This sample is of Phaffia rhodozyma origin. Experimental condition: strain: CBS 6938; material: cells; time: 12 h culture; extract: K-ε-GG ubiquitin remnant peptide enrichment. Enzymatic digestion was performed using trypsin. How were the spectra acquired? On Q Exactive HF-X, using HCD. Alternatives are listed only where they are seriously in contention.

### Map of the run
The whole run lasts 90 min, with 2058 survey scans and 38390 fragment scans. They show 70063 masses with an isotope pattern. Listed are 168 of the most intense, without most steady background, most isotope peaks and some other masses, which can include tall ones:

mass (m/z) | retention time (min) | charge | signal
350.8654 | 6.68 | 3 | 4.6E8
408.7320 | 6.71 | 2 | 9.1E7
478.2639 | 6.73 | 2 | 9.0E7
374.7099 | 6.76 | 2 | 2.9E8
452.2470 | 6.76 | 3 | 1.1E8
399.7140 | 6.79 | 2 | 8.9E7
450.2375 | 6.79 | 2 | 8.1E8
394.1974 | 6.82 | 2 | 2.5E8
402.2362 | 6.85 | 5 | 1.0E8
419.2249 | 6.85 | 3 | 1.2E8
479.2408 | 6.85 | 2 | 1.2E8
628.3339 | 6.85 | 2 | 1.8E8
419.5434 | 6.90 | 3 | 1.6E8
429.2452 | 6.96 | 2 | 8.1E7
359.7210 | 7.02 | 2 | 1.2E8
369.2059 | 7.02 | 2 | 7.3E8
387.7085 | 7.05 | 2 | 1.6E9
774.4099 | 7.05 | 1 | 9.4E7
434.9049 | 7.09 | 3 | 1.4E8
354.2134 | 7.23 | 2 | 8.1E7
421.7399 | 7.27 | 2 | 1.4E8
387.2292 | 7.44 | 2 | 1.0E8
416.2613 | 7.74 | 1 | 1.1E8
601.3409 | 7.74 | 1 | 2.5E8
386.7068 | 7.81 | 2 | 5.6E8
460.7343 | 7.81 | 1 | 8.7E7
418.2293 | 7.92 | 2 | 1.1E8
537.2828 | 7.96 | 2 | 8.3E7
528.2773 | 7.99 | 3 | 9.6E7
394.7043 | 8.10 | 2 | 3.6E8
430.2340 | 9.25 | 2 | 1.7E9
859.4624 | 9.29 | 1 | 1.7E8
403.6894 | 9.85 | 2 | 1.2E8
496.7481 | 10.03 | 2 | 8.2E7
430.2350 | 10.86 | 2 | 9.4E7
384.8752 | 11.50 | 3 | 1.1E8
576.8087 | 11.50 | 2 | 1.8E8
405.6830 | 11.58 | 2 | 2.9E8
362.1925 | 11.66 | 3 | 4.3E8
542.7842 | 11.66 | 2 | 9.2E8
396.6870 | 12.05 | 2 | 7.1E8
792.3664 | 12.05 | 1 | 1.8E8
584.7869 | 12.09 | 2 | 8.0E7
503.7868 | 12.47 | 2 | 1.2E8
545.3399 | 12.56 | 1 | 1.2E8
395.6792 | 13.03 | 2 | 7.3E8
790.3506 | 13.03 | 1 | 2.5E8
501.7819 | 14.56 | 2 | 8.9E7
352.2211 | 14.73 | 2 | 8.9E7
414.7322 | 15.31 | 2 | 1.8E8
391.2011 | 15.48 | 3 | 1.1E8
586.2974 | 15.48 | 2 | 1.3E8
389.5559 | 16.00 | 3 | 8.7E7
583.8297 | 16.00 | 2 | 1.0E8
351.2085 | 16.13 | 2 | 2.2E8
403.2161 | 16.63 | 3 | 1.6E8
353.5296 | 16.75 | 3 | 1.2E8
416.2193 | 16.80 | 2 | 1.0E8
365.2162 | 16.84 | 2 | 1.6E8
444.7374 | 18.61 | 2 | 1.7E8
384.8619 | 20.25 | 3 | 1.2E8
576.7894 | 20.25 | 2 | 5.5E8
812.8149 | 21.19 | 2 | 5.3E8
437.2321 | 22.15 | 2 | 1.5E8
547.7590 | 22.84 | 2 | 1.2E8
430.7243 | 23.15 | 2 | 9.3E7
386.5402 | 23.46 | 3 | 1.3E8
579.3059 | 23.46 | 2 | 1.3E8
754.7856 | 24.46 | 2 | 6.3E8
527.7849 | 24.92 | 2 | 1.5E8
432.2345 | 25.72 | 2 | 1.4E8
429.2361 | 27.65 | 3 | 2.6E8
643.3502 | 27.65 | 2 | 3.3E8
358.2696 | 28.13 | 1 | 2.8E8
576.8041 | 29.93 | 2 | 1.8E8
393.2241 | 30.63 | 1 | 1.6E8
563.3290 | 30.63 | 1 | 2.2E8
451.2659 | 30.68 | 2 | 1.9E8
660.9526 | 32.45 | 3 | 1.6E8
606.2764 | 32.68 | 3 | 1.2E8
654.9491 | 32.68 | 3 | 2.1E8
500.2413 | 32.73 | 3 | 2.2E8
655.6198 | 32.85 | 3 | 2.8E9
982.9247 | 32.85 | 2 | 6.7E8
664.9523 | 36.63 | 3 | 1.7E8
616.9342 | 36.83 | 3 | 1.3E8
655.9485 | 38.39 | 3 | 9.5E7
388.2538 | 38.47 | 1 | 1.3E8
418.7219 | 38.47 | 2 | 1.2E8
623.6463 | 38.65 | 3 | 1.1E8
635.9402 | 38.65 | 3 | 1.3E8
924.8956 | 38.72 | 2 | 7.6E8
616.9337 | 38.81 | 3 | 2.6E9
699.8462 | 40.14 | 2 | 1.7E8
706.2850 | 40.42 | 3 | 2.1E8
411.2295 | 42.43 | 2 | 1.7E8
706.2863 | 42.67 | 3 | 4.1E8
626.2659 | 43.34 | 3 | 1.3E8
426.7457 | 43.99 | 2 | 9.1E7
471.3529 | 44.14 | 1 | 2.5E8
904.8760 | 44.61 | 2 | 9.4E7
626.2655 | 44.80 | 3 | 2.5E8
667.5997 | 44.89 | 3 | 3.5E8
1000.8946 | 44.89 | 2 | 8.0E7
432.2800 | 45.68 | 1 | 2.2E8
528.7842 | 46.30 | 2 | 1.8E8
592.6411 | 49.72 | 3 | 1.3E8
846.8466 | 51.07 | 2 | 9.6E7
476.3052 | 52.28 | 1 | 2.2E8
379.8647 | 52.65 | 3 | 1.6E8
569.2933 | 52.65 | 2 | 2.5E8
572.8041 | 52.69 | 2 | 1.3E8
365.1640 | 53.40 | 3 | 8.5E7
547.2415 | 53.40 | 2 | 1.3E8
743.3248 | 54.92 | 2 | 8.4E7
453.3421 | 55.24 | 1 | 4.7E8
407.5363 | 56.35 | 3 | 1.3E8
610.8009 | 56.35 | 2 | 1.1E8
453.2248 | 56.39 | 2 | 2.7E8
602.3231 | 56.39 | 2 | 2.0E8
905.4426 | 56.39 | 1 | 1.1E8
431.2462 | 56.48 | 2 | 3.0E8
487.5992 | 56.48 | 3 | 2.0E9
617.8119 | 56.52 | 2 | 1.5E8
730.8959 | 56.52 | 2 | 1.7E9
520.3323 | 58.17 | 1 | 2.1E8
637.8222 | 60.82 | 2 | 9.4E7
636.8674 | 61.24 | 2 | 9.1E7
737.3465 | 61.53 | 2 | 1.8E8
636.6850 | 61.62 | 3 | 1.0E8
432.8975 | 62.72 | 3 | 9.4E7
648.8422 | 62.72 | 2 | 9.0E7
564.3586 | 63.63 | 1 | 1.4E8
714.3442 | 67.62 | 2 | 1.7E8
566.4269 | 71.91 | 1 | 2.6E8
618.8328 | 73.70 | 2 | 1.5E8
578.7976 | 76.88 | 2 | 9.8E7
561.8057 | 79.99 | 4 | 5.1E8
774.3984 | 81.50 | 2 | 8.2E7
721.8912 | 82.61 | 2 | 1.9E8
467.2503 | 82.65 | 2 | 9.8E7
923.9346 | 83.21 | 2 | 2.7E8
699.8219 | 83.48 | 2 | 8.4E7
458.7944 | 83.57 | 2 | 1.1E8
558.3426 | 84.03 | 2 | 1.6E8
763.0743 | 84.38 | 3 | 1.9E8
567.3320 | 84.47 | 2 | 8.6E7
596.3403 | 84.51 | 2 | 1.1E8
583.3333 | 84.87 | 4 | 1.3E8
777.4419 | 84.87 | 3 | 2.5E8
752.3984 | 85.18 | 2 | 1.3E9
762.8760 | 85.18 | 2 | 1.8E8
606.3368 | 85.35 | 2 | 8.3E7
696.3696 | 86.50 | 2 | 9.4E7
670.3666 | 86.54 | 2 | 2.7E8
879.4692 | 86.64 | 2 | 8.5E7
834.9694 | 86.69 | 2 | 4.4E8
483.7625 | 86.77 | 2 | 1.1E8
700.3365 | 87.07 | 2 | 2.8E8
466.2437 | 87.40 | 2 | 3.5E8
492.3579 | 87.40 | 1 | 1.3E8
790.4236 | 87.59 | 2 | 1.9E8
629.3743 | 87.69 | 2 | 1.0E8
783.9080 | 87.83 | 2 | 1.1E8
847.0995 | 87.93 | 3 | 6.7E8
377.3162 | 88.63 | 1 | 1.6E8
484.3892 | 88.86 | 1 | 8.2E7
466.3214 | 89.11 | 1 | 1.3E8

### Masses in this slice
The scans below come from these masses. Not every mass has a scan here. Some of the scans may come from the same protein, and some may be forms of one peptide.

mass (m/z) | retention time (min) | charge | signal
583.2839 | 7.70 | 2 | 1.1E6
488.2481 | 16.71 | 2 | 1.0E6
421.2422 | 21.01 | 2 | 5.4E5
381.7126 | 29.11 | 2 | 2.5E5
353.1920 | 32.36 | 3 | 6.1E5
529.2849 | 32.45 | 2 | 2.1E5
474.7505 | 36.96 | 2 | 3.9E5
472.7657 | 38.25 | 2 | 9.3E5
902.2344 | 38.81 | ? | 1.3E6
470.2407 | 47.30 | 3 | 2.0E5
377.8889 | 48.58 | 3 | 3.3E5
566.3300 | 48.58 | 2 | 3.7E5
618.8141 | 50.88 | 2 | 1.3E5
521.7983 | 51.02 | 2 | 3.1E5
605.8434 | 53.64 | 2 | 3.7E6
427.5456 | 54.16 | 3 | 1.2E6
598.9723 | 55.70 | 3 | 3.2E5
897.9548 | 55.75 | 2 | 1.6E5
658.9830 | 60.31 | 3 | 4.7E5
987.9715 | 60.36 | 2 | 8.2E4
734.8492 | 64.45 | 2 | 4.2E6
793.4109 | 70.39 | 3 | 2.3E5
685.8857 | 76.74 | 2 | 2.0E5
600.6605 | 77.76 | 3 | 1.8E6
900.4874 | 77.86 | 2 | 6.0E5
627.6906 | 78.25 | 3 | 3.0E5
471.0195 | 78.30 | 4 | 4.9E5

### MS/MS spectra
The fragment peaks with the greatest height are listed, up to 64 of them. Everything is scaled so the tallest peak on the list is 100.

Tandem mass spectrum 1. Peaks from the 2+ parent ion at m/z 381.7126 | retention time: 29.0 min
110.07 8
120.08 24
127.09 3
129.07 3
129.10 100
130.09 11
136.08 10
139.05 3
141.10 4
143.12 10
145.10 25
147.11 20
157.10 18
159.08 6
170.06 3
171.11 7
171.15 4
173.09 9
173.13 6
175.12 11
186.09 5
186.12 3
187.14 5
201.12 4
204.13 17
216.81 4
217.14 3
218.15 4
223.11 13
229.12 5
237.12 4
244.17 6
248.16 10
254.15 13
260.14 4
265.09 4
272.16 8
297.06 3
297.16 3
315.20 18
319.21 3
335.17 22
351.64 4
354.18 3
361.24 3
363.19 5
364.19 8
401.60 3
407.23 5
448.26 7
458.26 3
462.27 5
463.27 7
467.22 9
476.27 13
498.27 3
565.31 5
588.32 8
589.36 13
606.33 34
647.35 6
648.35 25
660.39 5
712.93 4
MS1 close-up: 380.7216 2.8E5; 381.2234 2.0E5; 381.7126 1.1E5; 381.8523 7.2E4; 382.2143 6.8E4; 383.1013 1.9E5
Best match: GVGTIMGK
Estimated probability: 85%
Protein: mannose-1-phosphate guanylyltransferase (A0A0F7SLT4, Phaffia rhodozyma)
Labelled peaks:
a2 129.10
y6 606.33
y3 335.17
y1 147.11
b2 157.10
y2 204.13
internal-GTI-H2O 254.15
y1-NH3 130.09
y6-H2O 588.32
internal-GTI 272.16
y4 448.26
b4-H2O 297.16
a3 186.12

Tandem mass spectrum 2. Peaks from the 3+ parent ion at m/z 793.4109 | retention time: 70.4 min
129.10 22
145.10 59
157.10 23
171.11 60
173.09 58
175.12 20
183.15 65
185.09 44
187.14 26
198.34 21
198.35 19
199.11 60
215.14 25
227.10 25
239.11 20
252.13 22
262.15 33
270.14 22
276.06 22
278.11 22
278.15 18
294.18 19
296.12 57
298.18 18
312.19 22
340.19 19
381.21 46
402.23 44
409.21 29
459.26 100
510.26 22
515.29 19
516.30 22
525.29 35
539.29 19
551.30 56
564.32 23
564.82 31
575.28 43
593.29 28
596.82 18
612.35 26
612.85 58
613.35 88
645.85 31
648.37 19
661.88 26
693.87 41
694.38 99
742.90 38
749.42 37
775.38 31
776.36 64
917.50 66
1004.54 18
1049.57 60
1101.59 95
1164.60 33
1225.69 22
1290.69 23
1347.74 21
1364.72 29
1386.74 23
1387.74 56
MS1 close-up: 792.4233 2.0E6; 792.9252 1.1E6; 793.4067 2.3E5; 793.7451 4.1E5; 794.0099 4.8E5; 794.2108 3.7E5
Best match: TASSPEITGAVSIDPTAQIHPSAK
Estimated probability: 90%
Protein: mannose-1-phosphate guanylyltransferase (A0A0F7SLT4, Phaffia rhodozyma)
Labelled peaks:
y10 1049.57
a2 145.10
b2 173.09
y4 402.23
y10^2 525.29
y11 1164.60
y13 1364.72
y1-H2O 129.10
y5 539.29

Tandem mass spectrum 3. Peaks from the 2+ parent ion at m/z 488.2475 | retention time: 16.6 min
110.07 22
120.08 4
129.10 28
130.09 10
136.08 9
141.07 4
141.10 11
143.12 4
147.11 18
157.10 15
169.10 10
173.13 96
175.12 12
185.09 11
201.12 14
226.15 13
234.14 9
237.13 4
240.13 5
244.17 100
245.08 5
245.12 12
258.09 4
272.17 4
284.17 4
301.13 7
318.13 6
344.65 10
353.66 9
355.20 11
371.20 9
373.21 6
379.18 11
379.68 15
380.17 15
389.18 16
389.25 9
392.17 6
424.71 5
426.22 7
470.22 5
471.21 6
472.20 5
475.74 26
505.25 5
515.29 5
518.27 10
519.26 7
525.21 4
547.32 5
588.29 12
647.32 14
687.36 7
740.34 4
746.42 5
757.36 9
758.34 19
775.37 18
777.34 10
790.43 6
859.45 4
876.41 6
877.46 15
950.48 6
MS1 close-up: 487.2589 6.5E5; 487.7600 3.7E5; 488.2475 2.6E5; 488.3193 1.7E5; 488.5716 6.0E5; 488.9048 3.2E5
Best match: SLQEFHSK
Estimated probability: 99%
Protein: mannose-1-phosphate guanylyltransferase (A0A0F7SLT4, Phaffia rhodozyma)
Labelled peaks:
a2 173.13
y1-H2O 129.10
immonium H 110.07
y6-NH3 758.34
y1 147.11
y6 775.37
y6-NH3^2 379.68
b2 201.12
y5 647.32
y6-H2O^2 379.18
y4 518.27
y1-NH3 130.09
y3 371.20
y6-H2O 757.36
y2 234.14
immonium F 120.08
Probably co-isolated: VHC[Carbamidomethyl]HATAVVPC[Carbamidomethyl]GR, charge 3, m/z 488.57; its peaks: y1 175.12, b2 237.13, y3 392.17, y5 588.29, y6 687.36, b7 777.34, y8 859.45, b8 876.41

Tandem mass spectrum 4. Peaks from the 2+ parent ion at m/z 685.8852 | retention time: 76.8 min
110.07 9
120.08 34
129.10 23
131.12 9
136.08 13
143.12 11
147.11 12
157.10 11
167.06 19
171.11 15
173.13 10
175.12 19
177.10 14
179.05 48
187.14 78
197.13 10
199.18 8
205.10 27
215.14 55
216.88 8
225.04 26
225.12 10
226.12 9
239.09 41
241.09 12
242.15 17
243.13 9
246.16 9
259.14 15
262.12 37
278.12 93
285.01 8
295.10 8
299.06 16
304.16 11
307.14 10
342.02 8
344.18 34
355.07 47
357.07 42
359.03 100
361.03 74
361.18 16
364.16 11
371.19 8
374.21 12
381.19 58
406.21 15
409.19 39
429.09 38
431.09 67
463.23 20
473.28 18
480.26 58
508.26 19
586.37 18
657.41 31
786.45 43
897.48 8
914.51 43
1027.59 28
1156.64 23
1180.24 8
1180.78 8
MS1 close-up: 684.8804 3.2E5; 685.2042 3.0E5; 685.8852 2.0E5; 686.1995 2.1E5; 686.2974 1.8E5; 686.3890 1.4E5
Best match: TLELQEAIVQAR
Estimated probability: 99%
Protein: lipoyl(octanoyl) transferase (A0A0F7SIZ2, Phaffia rhodozyma)
Labelled peaks:
a2 187.14
b2 215.14
y8 914.51
y7 786.45
b3 344.18
y6 657.41
y9 1027.59
y10 1156.64
y1 175.12
y4 473.28
y5 586.37
y3 374.21
b2-H2O 197.13
y2 246.16
internal-ELQ 371.19
y8-NH3 897.48

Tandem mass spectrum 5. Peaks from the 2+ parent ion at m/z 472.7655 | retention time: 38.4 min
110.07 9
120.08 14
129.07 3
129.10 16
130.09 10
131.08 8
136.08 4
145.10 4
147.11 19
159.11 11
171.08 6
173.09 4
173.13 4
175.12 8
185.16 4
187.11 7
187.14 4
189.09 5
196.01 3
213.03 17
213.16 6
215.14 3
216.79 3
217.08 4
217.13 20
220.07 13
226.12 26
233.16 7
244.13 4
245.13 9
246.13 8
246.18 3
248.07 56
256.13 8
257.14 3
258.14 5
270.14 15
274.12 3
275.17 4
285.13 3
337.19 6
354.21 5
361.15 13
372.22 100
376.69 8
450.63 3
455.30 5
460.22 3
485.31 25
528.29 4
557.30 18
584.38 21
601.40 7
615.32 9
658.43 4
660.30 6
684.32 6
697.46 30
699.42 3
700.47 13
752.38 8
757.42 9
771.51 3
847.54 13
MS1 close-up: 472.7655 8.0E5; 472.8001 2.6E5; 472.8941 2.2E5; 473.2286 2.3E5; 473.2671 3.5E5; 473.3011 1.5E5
Best match: SC[Carbamidomethyl]IVLPQK
Estimated probability: 99%
Protein: mannose-1-phosphate guanylyltransferase (A0A0F7SLT4, Phaffia rhodozyma)
Labelled peaks:
y3 372.22
b2 248.07
y6 697.46
internal-PQ 226.12
y4 485.31
y5 584.38
y1 147.11
y1-H2O 129.10
a2 220.07
b3 361.15
y1-NH3 130.09
internal-C[Carbamidomethyl]I-CO 246.13
internal-IV 213.16
y3-H2O 354.21
y2-NH3 258.14
y2 275.17
internal-IV-CO 185.16
b4 460.22
internal-C[Carbamidomethyl]I 274.12

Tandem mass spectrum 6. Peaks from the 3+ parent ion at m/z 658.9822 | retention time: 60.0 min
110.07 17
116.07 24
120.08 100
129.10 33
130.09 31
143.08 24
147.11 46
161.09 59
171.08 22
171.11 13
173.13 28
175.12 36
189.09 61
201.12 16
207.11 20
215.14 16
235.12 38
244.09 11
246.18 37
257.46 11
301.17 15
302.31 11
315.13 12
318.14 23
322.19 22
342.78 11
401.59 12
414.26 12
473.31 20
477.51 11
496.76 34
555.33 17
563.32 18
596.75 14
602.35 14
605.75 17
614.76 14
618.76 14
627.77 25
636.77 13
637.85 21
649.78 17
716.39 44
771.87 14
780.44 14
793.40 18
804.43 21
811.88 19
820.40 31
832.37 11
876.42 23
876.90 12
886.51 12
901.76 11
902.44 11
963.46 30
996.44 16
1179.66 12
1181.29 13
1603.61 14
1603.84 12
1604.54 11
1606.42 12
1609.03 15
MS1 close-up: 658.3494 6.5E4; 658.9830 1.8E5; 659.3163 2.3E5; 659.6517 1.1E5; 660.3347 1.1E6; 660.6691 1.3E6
Best match: TSFPHLNTNSC[Carbamidomethyl]NENLVK
Estimated probability: 99%
Protein: RNA helicase (A0A0F7SW81, Phaffia rhodozyma)
Labelled peaks:
immonium F 120.08
b2 189.09
a2 161.09
y1 147.11
y6 716.39
internal-PH 235.12
y2 246.18
y1-H2O 129.10
y14^2 820.40
y1-NH3 130.09
y8 963.46
b3-H2O 318.14
y7 876.42
b2-H2O 171.08
y4 473.31
y14-NH3^2 811.88
immonium H 110.07
y5 602.35
y13^2 771.87
internal-NE 244.09

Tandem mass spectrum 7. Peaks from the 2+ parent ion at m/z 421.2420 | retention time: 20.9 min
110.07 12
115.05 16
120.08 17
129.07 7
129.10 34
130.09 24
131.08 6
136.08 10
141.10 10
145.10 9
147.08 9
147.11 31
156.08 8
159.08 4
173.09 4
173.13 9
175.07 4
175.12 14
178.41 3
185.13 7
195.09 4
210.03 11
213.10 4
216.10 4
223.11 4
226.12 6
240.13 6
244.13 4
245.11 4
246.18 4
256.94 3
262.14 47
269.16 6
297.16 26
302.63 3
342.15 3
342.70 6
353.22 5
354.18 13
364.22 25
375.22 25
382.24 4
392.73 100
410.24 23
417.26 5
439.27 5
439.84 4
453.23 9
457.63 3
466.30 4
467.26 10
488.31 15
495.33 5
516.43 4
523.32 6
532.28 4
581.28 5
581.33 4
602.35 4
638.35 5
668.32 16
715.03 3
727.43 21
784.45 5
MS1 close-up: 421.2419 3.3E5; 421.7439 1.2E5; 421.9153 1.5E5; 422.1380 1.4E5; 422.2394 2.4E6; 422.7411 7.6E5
Best match: GAPALGLDK
Estimated probability: 99%
Protein: Phosphate transporter (A0A0F7SKG0, Phaffia rhodozyma)
Labelled peaks:
y8^2 392.73
y2 262.14
y1-H2O 129.10
y1 147.11
b4 297.16
y3 375.22
y1-NH3 130.09
b5 410.24
b6 467.26
internal-AL 185.13
b2 129.07
b3 226.12
internal-APA 240.13
a4 269.16
y8 784.45
internal-APAL 353.22
a6 439.27
a5 382.24
y2-H2O 244.13
y2-NH3 245.11

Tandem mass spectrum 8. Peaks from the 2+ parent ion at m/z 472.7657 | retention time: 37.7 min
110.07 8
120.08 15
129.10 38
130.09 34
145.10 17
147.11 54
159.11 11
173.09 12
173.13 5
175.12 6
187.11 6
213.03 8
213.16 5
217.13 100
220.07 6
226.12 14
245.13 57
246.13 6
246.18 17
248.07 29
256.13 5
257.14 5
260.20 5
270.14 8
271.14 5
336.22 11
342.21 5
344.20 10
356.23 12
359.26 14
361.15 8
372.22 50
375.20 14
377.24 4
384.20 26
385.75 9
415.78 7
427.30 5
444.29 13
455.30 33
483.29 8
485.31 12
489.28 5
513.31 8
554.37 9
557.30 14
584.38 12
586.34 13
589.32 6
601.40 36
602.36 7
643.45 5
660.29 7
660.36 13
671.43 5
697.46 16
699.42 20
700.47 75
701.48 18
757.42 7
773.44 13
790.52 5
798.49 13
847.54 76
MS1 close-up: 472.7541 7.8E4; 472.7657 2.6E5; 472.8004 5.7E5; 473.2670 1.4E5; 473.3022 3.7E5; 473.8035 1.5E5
Same precursor as scan 5. The peaks in common include scan 5's b2, b3, y1, y3, y4, y5 and y6.
Best match: SC[Carbamidomethyl]IVLPQK
Estimated probability: 99%
Protein: mannose-1-phosphate guanylyltransferase (A0A0F7SLT4, Phaffia rhodozyma)
Labelled peaks:
y1 147.11
y3 372.22
y1-H2O 129.10
y1-NH3 130.09
b2 248.07
y6 697.46
y5 584.38
y4 485.31
b3 361.15
a2 220.07

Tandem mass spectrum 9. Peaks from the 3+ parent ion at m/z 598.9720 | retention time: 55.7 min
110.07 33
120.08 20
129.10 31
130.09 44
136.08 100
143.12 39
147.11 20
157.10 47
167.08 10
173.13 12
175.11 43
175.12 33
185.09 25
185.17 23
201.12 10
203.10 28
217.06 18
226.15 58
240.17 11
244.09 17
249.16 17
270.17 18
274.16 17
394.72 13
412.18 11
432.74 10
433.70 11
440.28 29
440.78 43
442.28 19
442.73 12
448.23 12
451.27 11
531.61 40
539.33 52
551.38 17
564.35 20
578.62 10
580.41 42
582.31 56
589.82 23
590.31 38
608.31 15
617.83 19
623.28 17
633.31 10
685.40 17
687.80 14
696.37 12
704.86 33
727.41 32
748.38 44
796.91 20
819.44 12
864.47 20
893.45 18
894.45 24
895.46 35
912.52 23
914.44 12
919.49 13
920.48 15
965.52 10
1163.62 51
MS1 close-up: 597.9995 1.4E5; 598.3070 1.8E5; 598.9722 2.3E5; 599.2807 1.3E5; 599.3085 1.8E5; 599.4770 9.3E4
Best match: TTPSSSAPTTHYLYIR
Estimated probability: 99%
Protein: rRNA processing protein RRP7 (A0A0F7SNH4, Phaffia rhodozyma)
Labelled peaks:
immonium Y 136.08
y9^2 582.31
y9 1163.62
y13^2 748.38
a2 175.11
y14^3 531.61
y12^2 704.86
y1 175.12
immonium H 110.07
y5 727.41
b2 203.10
b2-H2O 185.09
y14^2 796.91
y6 864.47
y4 564.35
y10^2 617.83
y3 451.27
y6^2 432.74
y7 965.52

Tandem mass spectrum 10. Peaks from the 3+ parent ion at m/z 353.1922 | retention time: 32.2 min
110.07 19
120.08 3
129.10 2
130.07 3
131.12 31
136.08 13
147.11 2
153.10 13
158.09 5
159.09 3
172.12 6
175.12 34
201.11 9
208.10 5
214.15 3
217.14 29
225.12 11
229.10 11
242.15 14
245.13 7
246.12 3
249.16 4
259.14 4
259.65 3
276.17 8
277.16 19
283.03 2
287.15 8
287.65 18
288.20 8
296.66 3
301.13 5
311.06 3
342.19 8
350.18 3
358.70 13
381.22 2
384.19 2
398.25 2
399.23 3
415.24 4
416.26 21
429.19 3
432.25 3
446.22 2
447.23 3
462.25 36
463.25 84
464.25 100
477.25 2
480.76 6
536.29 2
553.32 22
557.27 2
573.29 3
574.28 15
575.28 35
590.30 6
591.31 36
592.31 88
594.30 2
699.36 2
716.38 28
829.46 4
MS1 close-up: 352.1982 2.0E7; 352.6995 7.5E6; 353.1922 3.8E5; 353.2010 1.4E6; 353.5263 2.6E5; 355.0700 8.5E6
Best match: PMIYHQIR
Estimated probability: 99%
Protein: mannose-1-phosphate guanylyltransferase (A0A0F7SLT4, Phaffia rhodozyma)
Labelled peaks:
y1 175.12
y5 716.38
y4 553.32
y3 416.26
immonium H 110.07
y4^2 277.16
immonium Y 136.08
y5^2 358.70
b2 229.10
a2 201.11
y2 288.20
b3 342.19
y7^2 480.76
y1-NH3 158.09
y6^2 415.24
y6 829.46
y3-NH3 399.23
y5-NH3^2 350.18
internal-YHQ 429.19
y3-H2O 398.25
y4-NH3 536.29
y5-NH3 699.36

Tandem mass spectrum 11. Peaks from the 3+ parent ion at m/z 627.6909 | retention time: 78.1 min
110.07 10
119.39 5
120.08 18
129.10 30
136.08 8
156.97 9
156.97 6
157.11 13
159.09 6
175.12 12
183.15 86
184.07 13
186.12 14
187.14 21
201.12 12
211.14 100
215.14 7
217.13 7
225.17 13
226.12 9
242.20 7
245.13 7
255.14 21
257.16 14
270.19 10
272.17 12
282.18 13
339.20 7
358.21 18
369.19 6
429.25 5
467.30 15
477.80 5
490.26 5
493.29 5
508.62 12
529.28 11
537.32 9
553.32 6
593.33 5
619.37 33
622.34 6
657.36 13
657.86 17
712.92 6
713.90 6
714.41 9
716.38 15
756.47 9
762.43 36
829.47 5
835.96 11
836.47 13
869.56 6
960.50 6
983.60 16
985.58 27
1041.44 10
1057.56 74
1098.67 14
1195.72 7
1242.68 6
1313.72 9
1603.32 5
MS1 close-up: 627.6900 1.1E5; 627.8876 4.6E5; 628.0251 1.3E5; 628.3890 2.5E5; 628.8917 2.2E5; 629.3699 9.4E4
Compared with scan 10, the neutral mass is about 823.50 Da heavier. The peaks in common include scan 10's y1, y4, y5 and y6.
Best match: PLFPIAGKPMIYHQIR
Estimated probability: 99%
Protein: mannose-1-phosphate guanylyltransferase (A0A0F7SLT4, Phaffia rhodozyma)
Labelled peaks:
b2 211.14
a2 183.15
y8 1057.56
y13^2 762.43
b3 358.21
immonium F 120.08
y11^2 isotope 657.86
internal-PIAGK 467.30
y5 716.38
internal-AGK 257.16
internal-GK 186.12
y1-H2O 157.11
internal-PIA 282.18
y11^2 657.36
y14^2 isotope 836.47
y1 175.12
y13^3 508.62
y8^2 529.28
y14^2 835.96
immonium H 110.07
y2-H2O 270.19
y11 1313.72
y12^2 isotope 714.41
immonium Y 136.08
internal-PIAG 339.20
internal-FP-CO 217.13
internal-FP 245.13
y12^2 713.90
y4 553.32
y10 1242.68
y7 960.50
y9^2 593.33
internal-FPIA 429.25
y6 829.47

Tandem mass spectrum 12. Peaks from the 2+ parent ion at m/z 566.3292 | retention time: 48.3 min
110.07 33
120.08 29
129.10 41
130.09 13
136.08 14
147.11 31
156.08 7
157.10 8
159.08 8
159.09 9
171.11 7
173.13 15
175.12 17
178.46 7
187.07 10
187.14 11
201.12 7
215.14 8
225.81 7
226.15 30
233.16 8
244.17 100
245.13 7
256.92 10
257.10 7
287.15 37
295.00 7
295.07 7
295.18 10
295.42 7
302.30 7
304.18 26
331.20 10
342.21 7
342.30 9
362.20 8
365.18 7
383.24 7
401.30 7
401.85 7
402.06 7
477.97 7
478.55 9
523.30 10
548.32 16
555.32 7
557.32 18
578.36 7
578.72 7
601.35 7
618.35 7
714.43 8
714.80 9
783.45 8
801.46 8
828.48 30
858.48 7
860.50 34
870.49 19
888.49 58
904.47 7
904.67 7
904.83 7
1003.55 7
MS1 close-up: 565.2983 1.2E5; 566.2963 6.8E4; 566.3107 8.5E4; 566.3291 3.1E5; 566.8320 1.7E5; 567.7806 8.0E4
Best match: FRPLSLSSPK
Estimated probability: 99%
Protein: mannose-1-phosphate guanylyltransferase (A0A0F7SLT4, Phaffia rhodozyma)
Labelled peaks:
y2 244.17
b8 888.49
y1-H2O 129.10
b2-NH3 287.15
a8 860.50
y1 147.11
y2-H2O 226.15
y8 828.48
immonium F 120.08
b2 304.18
b8-H2O 870.49
prec-H2O^2 557.32
internal-LS-CO 173.13
y1-NH3 130.09
y3 331.20
b7-H2O 783.45
b6 714.43
b7 801.46
b5 601.35
internal-LS 201.12
y6 618.35

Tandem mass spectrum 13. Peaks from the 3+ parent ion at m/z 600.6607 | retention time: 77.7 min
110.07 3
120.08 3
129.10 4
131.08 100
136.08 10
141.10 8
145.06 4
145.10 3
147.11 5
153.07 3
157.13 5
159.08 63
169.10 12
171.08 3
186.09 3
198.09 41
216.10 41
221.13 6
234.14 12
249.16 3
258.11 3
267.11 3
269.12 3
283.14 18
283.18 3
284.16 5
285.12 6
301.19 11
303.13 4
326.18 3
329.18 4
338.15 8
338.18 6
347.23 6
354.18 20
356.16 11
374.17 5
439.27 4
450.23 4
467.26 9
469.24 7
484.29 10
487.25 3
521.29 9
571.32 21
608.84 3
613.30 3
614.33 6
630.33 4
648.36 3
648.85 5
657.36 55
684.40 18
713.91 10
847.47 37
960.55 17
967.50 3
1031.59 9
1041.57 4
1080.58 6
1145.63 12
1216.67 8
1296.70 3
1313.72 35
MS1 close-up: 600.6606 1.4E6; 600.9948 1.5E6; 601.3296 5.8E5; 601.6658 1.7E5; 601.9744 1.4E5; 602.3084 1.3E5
Best match: SAGSALPANALYLSHLSK
Estimated probability: 99%
Protein: mannose-1-phosphate guanylyltransferase (A0A0F7SLT4, Phaffia rhodozyma)
Labelled peaks:
a2 131.08
b2 159.08
y12^2 657.36
b3 216.10
b3-H2O 198.09
y7 847.47
y12 1313.72
y5 571.32
internal-PANA 354.18
y6 684.40
internal-PAN 283.14
y8 960.55
y10 1145.63
y2 234.14
internal-PA 169.10
b5-H2O 356.16
immonium Y 136.08
y4 484.29
y13^2 713.91
y9 1031.59
y4-NH3 467.26
internal-PA-CO 141.10
y11 1216.67
b6-H2O 469.24
internal-LSH 338.18
y3 347.23
b4-H2O 285.12
y12-NH3^2 648.85
y1 147.11
b5 374.17
internal-GSAL 329.18
b4 303.13
y1-H2O 129.10
internal-GS 145.06
internal-PANALY 630.33
y12-H2O^2 648.36
b6 487.25
y11^2 608.84
immonium H 110.07
internal-AN 186.09
y12-NH3 1296.70

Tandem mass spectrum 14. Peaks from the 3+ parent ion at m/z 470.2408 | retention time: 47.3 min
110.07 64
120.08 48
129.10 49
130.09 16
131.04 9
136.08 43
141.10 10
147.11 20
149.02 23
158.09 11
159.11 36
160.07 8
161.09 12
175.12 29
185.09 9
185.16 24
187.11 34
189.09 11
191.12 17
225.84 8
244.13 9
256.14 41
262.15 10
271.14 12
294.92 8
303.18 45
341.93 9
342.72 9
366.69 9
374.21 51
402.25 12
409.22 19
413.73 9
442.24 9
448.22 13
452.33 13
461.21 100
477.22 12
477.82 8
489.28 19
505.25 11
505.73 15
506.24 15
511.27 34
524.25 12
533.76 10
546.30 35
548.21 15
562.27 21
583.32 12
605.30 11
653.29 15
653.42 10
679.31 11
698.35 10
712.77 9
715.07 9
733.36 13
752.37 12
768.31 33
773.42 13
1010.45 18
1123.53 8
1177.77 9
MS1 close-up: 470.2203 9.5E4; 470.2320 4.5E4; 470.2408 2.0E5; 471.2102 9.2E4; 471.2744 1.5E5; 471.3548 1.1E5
Best match: VSVLK[GG]DEDFSR
Estimated probability: 99%
Protein: UspA (A0A0F7SSN1, Phaffia rhodozyma)
Labelled peaks:
immonium F 120.08
a2 159.11
b2 187.11
y6 768.31
y1 175.12
y8^2 562.27
y3 409.22
y7 1010.45
y4-H2O 506.24
y7^2 505.73
y5 653.29
y4 524.25
y1-NH3 158.09
y2 262.15
y8 1123.53
Probably co-isolated: QTGHVINLGSVAGR, charge 3, m/z 470.26; its peaks: y3 303.18, y4 402.25, y5 489.28, y6 546.30, y8 773.42

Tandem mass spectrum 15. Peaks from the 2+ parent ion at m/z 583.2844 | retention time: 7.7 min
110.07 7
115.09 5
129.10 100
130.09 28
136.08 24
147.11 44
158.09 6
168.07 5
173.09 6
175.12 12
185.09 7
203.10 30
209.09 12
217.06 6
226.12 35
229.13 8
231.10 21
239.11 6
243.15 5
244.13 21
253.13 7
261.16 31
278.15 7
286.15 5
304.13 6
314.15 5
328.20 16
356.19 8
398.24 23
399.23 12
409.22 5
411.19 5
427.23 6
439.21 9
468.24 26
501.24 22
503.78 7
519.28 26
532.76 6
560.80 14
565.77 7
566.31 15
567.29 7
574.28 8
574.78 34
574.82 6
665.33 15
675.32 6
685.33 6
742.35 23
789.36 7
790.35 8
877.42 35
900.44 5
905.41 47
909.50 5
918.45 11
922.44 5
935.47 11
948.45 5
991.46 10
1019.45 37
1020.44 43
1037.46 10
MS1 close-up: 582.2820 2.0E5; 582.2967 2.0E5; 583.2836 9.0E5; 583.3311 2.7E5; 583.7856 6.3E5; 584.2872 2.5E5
Best match: TENRPSGYNK
Estimated probability: 99%
Protein: hydroxymethylglutaryl-CoA lyase (A0A0F7SEA4, Phaffia rhodozyma)
Labelled peaks:
y1-H2O 129.10
b8 905.41
y1 147.11
b9 1019.45
a8 877.42
prec-NH3^2 574.78
y2 261.16
a2 203.10
y1-NH3 130.09
y8^2 468.24
immonium Y 136.08
b7 742.35
b4 501.24
y2-NH3 244.13
b2 231.10
y6 665.33
y8-NH3 918.45
y8 935.47
a9 991.46
prec-H2O^2 574.28
internal-PS 185.09
y9^2 532.76
b6 685.33
y2-H2O 243.15

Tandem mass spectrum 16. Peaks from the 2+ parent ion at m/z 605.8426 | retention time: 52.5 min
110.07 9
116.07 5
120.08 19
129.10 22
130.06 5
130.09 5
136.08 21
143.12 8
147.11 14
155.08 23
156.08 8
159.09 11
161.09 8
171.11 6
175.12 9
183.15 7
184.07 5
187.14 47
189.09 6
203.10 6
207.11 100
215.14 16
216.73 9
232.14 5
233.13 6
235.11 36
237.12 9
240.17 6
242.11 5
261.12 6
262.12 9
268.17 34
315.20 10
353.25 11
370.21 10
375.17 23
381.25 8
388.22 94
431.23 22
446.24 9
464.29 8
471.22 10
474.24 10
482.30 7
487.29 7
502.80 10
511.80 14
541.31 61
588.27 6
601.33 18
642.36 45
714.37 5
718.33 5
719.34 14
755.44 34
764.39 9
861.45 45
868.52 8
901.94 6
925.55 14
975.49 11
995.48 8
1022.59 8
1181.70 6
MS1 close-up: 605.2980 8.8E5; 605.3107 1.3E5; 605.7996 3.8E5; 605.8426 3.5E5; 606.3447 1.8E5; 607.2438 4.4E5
Best match: TSPGLLTPPTAR
Estimated probability: 99%
Protein: mannose-1-phosphate guanylyltransferase (A0A0F7SLT4, Phaffia rhodozyma)
Labelled peaks:
y5 541.31
y6 642.36
internal-PGL 268.17
y7 755.44
y10^2 511.80
y9 925.55
y10-H2O^2 502.80
y1 175.12
a2 161.09
y10 1022.59
internal-PGLL 381.25
y8 868.52
internal-PGLLT 482.30
b2 189.09
internal-SPG 242.11
Probably co-isolated: SFNPYNVPGSK, charge 2, m/z 605.30; its peaks: y1 147.11, b2 235.11, y4 388.22, y5 487.29, y6 601.33, y7 764.39, y8 861.45, y9 975.49

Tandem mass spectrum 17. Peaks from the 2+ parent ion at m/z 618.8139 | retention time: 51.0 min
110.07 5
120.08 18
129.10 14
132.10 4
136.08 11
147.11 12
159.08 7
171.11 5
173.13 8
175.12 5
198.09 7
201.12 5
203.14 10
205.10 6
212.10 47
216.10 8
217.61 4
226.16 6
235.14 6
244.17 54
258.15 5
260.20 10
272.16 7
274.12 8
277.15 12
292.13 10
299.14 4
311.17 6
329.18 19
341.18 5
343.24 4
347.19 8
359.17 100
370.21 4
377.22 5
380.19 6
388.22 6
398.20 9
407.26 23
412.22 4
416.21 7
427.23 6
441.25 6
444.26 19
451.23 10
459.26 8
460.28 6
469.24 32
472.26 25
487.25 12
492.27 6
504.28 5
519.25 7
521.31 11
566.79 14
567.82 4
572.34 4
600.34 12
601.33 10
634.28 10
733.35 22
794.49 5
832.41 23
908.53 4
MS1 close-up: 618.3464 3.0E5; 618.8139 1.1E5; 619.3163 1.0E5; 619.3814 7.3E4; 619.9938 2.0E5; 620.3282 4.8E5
Best match: FGSIVVDQESR
Estimated probability: 90%
Protein: mannose-1-phosphate guanylyltransferase (A0A0F7SLT4, Phaffia rhodozyma)
Labelled peaks:
y7 832.41
y6 733.35
immonium F 120.08
y5 634.28
b3 292.13
b3-H2O 274.12
y4 519.25
b2 205.10
y1 175.12
b5 504.28

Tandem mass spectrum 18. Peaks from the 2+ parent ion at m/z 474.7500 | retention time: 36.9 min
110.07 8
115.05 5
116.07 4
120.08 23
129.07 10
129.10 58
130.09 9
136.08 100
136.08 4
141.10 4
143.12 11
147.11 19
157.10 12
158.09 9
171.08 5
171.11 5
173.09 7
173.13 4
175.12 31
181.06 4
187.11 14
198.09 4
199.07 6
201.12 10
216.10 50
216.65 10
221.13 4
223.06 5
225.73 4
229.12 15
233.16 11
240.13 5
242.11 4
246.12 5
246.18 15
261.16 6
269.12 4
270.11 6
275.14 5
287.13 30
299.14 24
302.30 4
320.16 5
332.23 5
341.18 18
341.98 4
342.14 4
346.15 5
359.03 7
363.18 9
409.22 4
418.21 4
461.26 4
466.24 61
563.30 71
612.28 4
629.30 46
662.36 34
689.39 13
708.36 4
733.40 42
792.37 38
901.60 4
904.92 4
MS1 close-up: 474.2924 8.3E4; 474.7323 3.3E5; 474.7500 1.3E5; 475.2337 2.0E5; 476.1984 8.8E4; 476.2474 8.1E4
Best match: TNAVSLGMR
Estimated probability: 99%
Protein: RTA-like protein (A0A0F7SMH4, Phaffia rhodozyma)
Labelled peaks:
y5 563.30
prec-NH3^2 466.24
b2 216.10
y7 733.40
y6 662.36
y1 175.12
b3 287.13
y1-NH3 158.09
y3 363.18
b3-NH3 270.11
b2-NH3 199.07
y3-NH3 346.15
b3-H2O 269.12
b2-H2O 198.09

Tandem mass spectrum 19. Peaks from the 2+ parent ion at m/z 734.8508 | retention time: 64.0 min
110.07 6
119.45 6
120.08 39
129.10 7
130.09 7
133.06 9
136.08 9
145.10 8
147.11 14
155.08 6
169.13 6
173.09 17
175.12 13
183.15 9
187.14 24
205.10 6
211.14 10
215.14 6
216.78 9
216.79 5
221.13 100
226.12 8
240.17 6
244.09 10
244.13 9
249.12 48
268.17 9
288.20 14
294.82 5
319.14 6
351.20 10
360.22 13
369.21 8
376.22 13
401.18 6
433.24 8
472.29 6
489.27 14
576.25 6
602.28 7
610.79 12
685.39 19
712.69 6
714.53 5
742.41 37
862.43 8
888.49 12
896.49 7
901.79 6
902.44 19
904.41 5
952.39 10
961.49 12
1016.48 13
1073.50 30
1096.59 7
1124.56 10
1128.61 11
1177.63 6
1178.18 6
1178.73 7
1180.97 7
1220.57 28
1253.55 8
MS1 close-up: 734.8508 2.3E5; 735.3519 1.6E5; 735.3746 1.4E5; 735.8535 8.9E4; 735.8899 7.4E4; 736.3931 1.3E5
Best match: TFFGNC[Carbamidomethyl]GPVENVK
Estimated probability: 99%
Protein: rRNA processing protein RRP7 (A0A0F7SNH4, Phaffia rhodozyma)
Labelled peaks:
a2 221.13
b2 249.12
immonium F 120.08
y7 742.41
y10 1073.50
y11 1220.57
y6 685.39
y8 902.44
y1 147.11
y4 489.27
y3 360.22
y9 1016.48
y11^2 610.79
internal-EN 244.09
y1-NH3 130.09
y1-H2O 129.10
y11-NH3^2 602.28
internal-FGN 319.14
internal-GP 155.08
internal-FG 205.10

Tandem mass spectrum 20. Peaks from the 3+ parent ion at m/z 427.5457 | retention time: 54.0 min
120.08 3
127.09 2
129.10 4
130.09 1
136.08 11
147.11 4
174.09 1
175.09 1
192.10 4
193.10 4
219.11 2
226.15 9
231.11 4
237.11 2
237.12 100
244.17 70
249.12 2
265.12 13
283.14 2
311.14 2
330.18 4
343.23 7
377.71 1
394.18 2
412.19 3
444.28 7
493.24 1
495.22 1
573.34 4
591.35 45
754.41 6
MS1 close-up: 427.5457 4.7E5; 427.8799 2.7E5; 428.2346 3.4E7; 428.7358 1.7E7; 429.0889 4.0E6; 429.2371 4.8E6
Best match: AMGTAGGLYHFR
Estimated probability: 50%
Protein: mannose-1-phosphate guanylyltransferase (A0A0F7SLT4, Phaffia rhodozyma), if the peptide is right
Labelled peaks:
immonium Y 136.08
immonium F 120.08
a2 175.09
Probably co-isolated: TYFTVPK, charge 2, m/z 428.23; its peaks: y1 147.11, y2 244.17, b2 265.12, y3 343.23, b3 412.19, y4 444.28, y5 591.35, y6 754.41

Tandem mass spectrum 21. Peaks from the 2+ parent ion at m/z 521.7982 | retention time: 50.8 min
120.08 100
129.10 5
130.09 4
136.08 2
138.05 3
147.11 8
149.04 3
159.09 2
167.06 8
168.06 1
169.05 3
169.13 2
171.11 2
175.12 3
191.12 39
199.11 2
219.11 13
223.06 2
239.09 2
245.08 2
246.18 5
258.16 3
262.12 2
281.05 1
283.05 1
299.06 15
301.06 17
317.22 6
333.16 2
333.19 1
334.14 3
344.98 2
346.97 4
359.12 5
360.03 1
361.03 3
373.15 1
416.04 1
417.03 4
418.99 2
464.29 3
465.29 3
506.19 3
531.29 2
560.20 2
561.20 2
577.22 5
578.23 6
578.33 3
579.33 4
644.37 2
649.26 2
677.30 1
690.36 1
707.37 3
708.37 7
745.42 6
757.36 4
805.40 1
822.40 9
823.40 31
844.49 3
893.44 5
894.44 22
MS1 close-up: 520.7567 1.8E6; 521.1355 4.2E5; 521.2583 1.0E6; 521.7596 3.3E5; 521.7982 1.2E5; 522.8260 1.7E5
Best match: TPVTILNER
Estimated probability: 90%
Protein: RNA helicase (A0A0F7SW81, Phaffia rhodozyma)
Labelled peaks:
y6 745.42
y7 844.49
y1 175.12
a2 171.11
y5 644.37
y4 531.29
b2 199.11
Probably co-isolated: FADENFAVK, charge 2, m/z 520.76; its peaks: y1 147.11, b2 219.11, y2 246.18, y3 317.22, b3 334.14, y4 464.29, b5 577.22, y5 578.33, y6 707.37, y7 822.40, y8 893.44

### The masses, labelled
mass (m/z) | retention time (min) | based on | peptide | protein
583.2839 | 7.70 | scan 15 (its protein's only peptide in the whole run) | TENRPSGYNK | hydroxymethylglutaryl-CoA lyase (A0A0F7SEA4) (rests on one peptide)
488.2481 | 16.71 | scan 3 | SLQEFHSK | mannose-1-phosphate guanylyltransferase (A0A0F7SLT4)
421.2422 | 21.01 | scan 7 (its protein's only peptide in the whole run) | GAPALGLDK | Phosphate transporter (A0A0F7SKG0) (rests on one peptide)
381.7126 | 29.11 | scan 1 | GVGTIMGK | mannose-1-phosphate guanylyltransferase (A0A0F7SLT4)
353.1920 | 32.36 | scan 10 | PMIYHQIR | mannose-1-phosphate guanylyltransferase (A0A0F7SLT4)
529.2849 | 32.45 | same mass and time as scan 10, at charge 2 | PMIYHQIR | mannose-1-phosphate guanylyltransferase (A0A0F7SLT4)
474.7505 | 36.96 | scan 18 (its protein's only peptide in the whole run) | TNAVSLGMR | RTA-like protein (A0A0F7SMH4) (rests on one peptide)
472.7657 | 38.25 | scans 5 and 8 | SC[Carbamidomethyl]IVLPQK | mannose-1-phosphate guanylyltransferase (A0A0F7SLT4)
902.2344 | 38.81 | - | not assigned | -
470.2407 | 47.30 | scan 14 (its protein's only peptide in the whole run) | VSVLK[GG]DEDFSR | UspA (A0A0F7SSN1) (rests on one peptide)
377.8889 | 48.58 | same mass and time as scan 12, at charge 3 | FRPLSLSSPK | mannose-1-phosphate guanylyltransferase (A0A0F7SLT4)
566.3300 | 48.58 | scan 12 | FRPLSLSSPK | mannose-1-phosphate guanylyltransferase (A0A0F7SLT4)
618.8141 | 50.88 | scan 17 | FGSIVVDQESR | mannose-1-phosphate guanylyltransferase (A0A0F7SLT4)
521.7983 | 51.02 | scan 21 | TPVTILNER | RNA helicase (A0A0F7SW81)
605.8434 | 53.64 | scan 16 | TSPGLLTPPTAR | mannose-1-phosphate guanylyltransferase (A0A0F7SLT4)
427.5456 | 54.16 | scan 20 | AMGTAGGLYHFR (only a guess) | mannose-1-phosphate guanylyltransferase (A0A0F7SLT4), if the peptide is right
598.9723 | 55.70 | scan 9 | TTPSSSAPTTHYLYIR | rRNA processing protein RRP7 (A0A0F7SNH4)
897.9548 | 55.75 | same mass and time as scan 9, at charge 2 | TTPSSSAPTTHYLYIR | rRNA processing protein RRP7 (A0A0F7SNH4)
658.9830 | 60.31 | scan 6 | TSFPHLNTNSC[Carbamidomethyl]NENLVK | RNA helicase (A0A0F7SW81)
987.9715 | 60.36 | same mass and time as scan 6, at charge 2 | TSFPHLNTNSC[Carbamidomethyl]NENLVK | RNA helicase (A0A0F7SW81)
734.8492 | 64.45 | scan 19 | TFFGNC[Carbamidomethyl]GPVENVK | rRNA processing protein RRP7 (A0A0F7SNH4)
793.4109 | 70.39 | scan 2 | TASSPEITGAVSIDPTAQIHPSAK | mannose-1-phosphate guanylyltransferase (A0A0F7SLT4)
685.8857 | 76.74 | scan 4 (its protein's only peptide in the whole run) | TLELQEAIVQAR | lipoyl(octanoyl) transferase (A0A0F7SIZ2) (rests on one peptide)
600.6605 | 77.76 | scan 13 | SAGSALPANALYLSHLSK | mannose-1-phosphate guanylyltransferase (A0A0F7SLT4)
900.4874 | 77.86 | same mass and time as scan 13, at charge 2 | SAGSALPANALYLSHLSK | mannose-1-phosphate guanylyltransferase (A0A0F7SLT4)
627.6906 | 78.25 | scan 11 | PLFPIAGKPMIYHQIR | mannose-1-phosphate guanylyltransferase (A0A0F7SLT4)
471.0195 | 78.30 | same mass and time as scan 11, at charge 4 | PLFPIAGKPMIYHQIR | mannose-1-phosphate guanylyltransferase (A0A0F7SLT4)

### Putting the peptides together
- Scans 1, 2, 3, 5, 8, 10, 11, 12, 13, 16 and 17: 10 peptides of mannose-1-phosphate guanylyltransferase (A0A0F7SLT4, Phaffia rhodozyma). These scans cover residues 21-46, 129-136, 139-146, 156-166, 251-304 and 390-397 of its 409 residues. Scan 20 may belong here too.
- Scans 6 and 21: 2 peptides of RNA helicase (A0A0F7SW81, Phaffia rhodozyma). These scans cover residues 51-59 and 1255-1271 of its 1437 residues.
- Scans 9 and 19: 2 peptides of rRNA processing protein RRP7 (A0A0F7SNH4, Phaffia rhodozyma). These scans cover residues 49-64 and 99-111 of its 371 residues.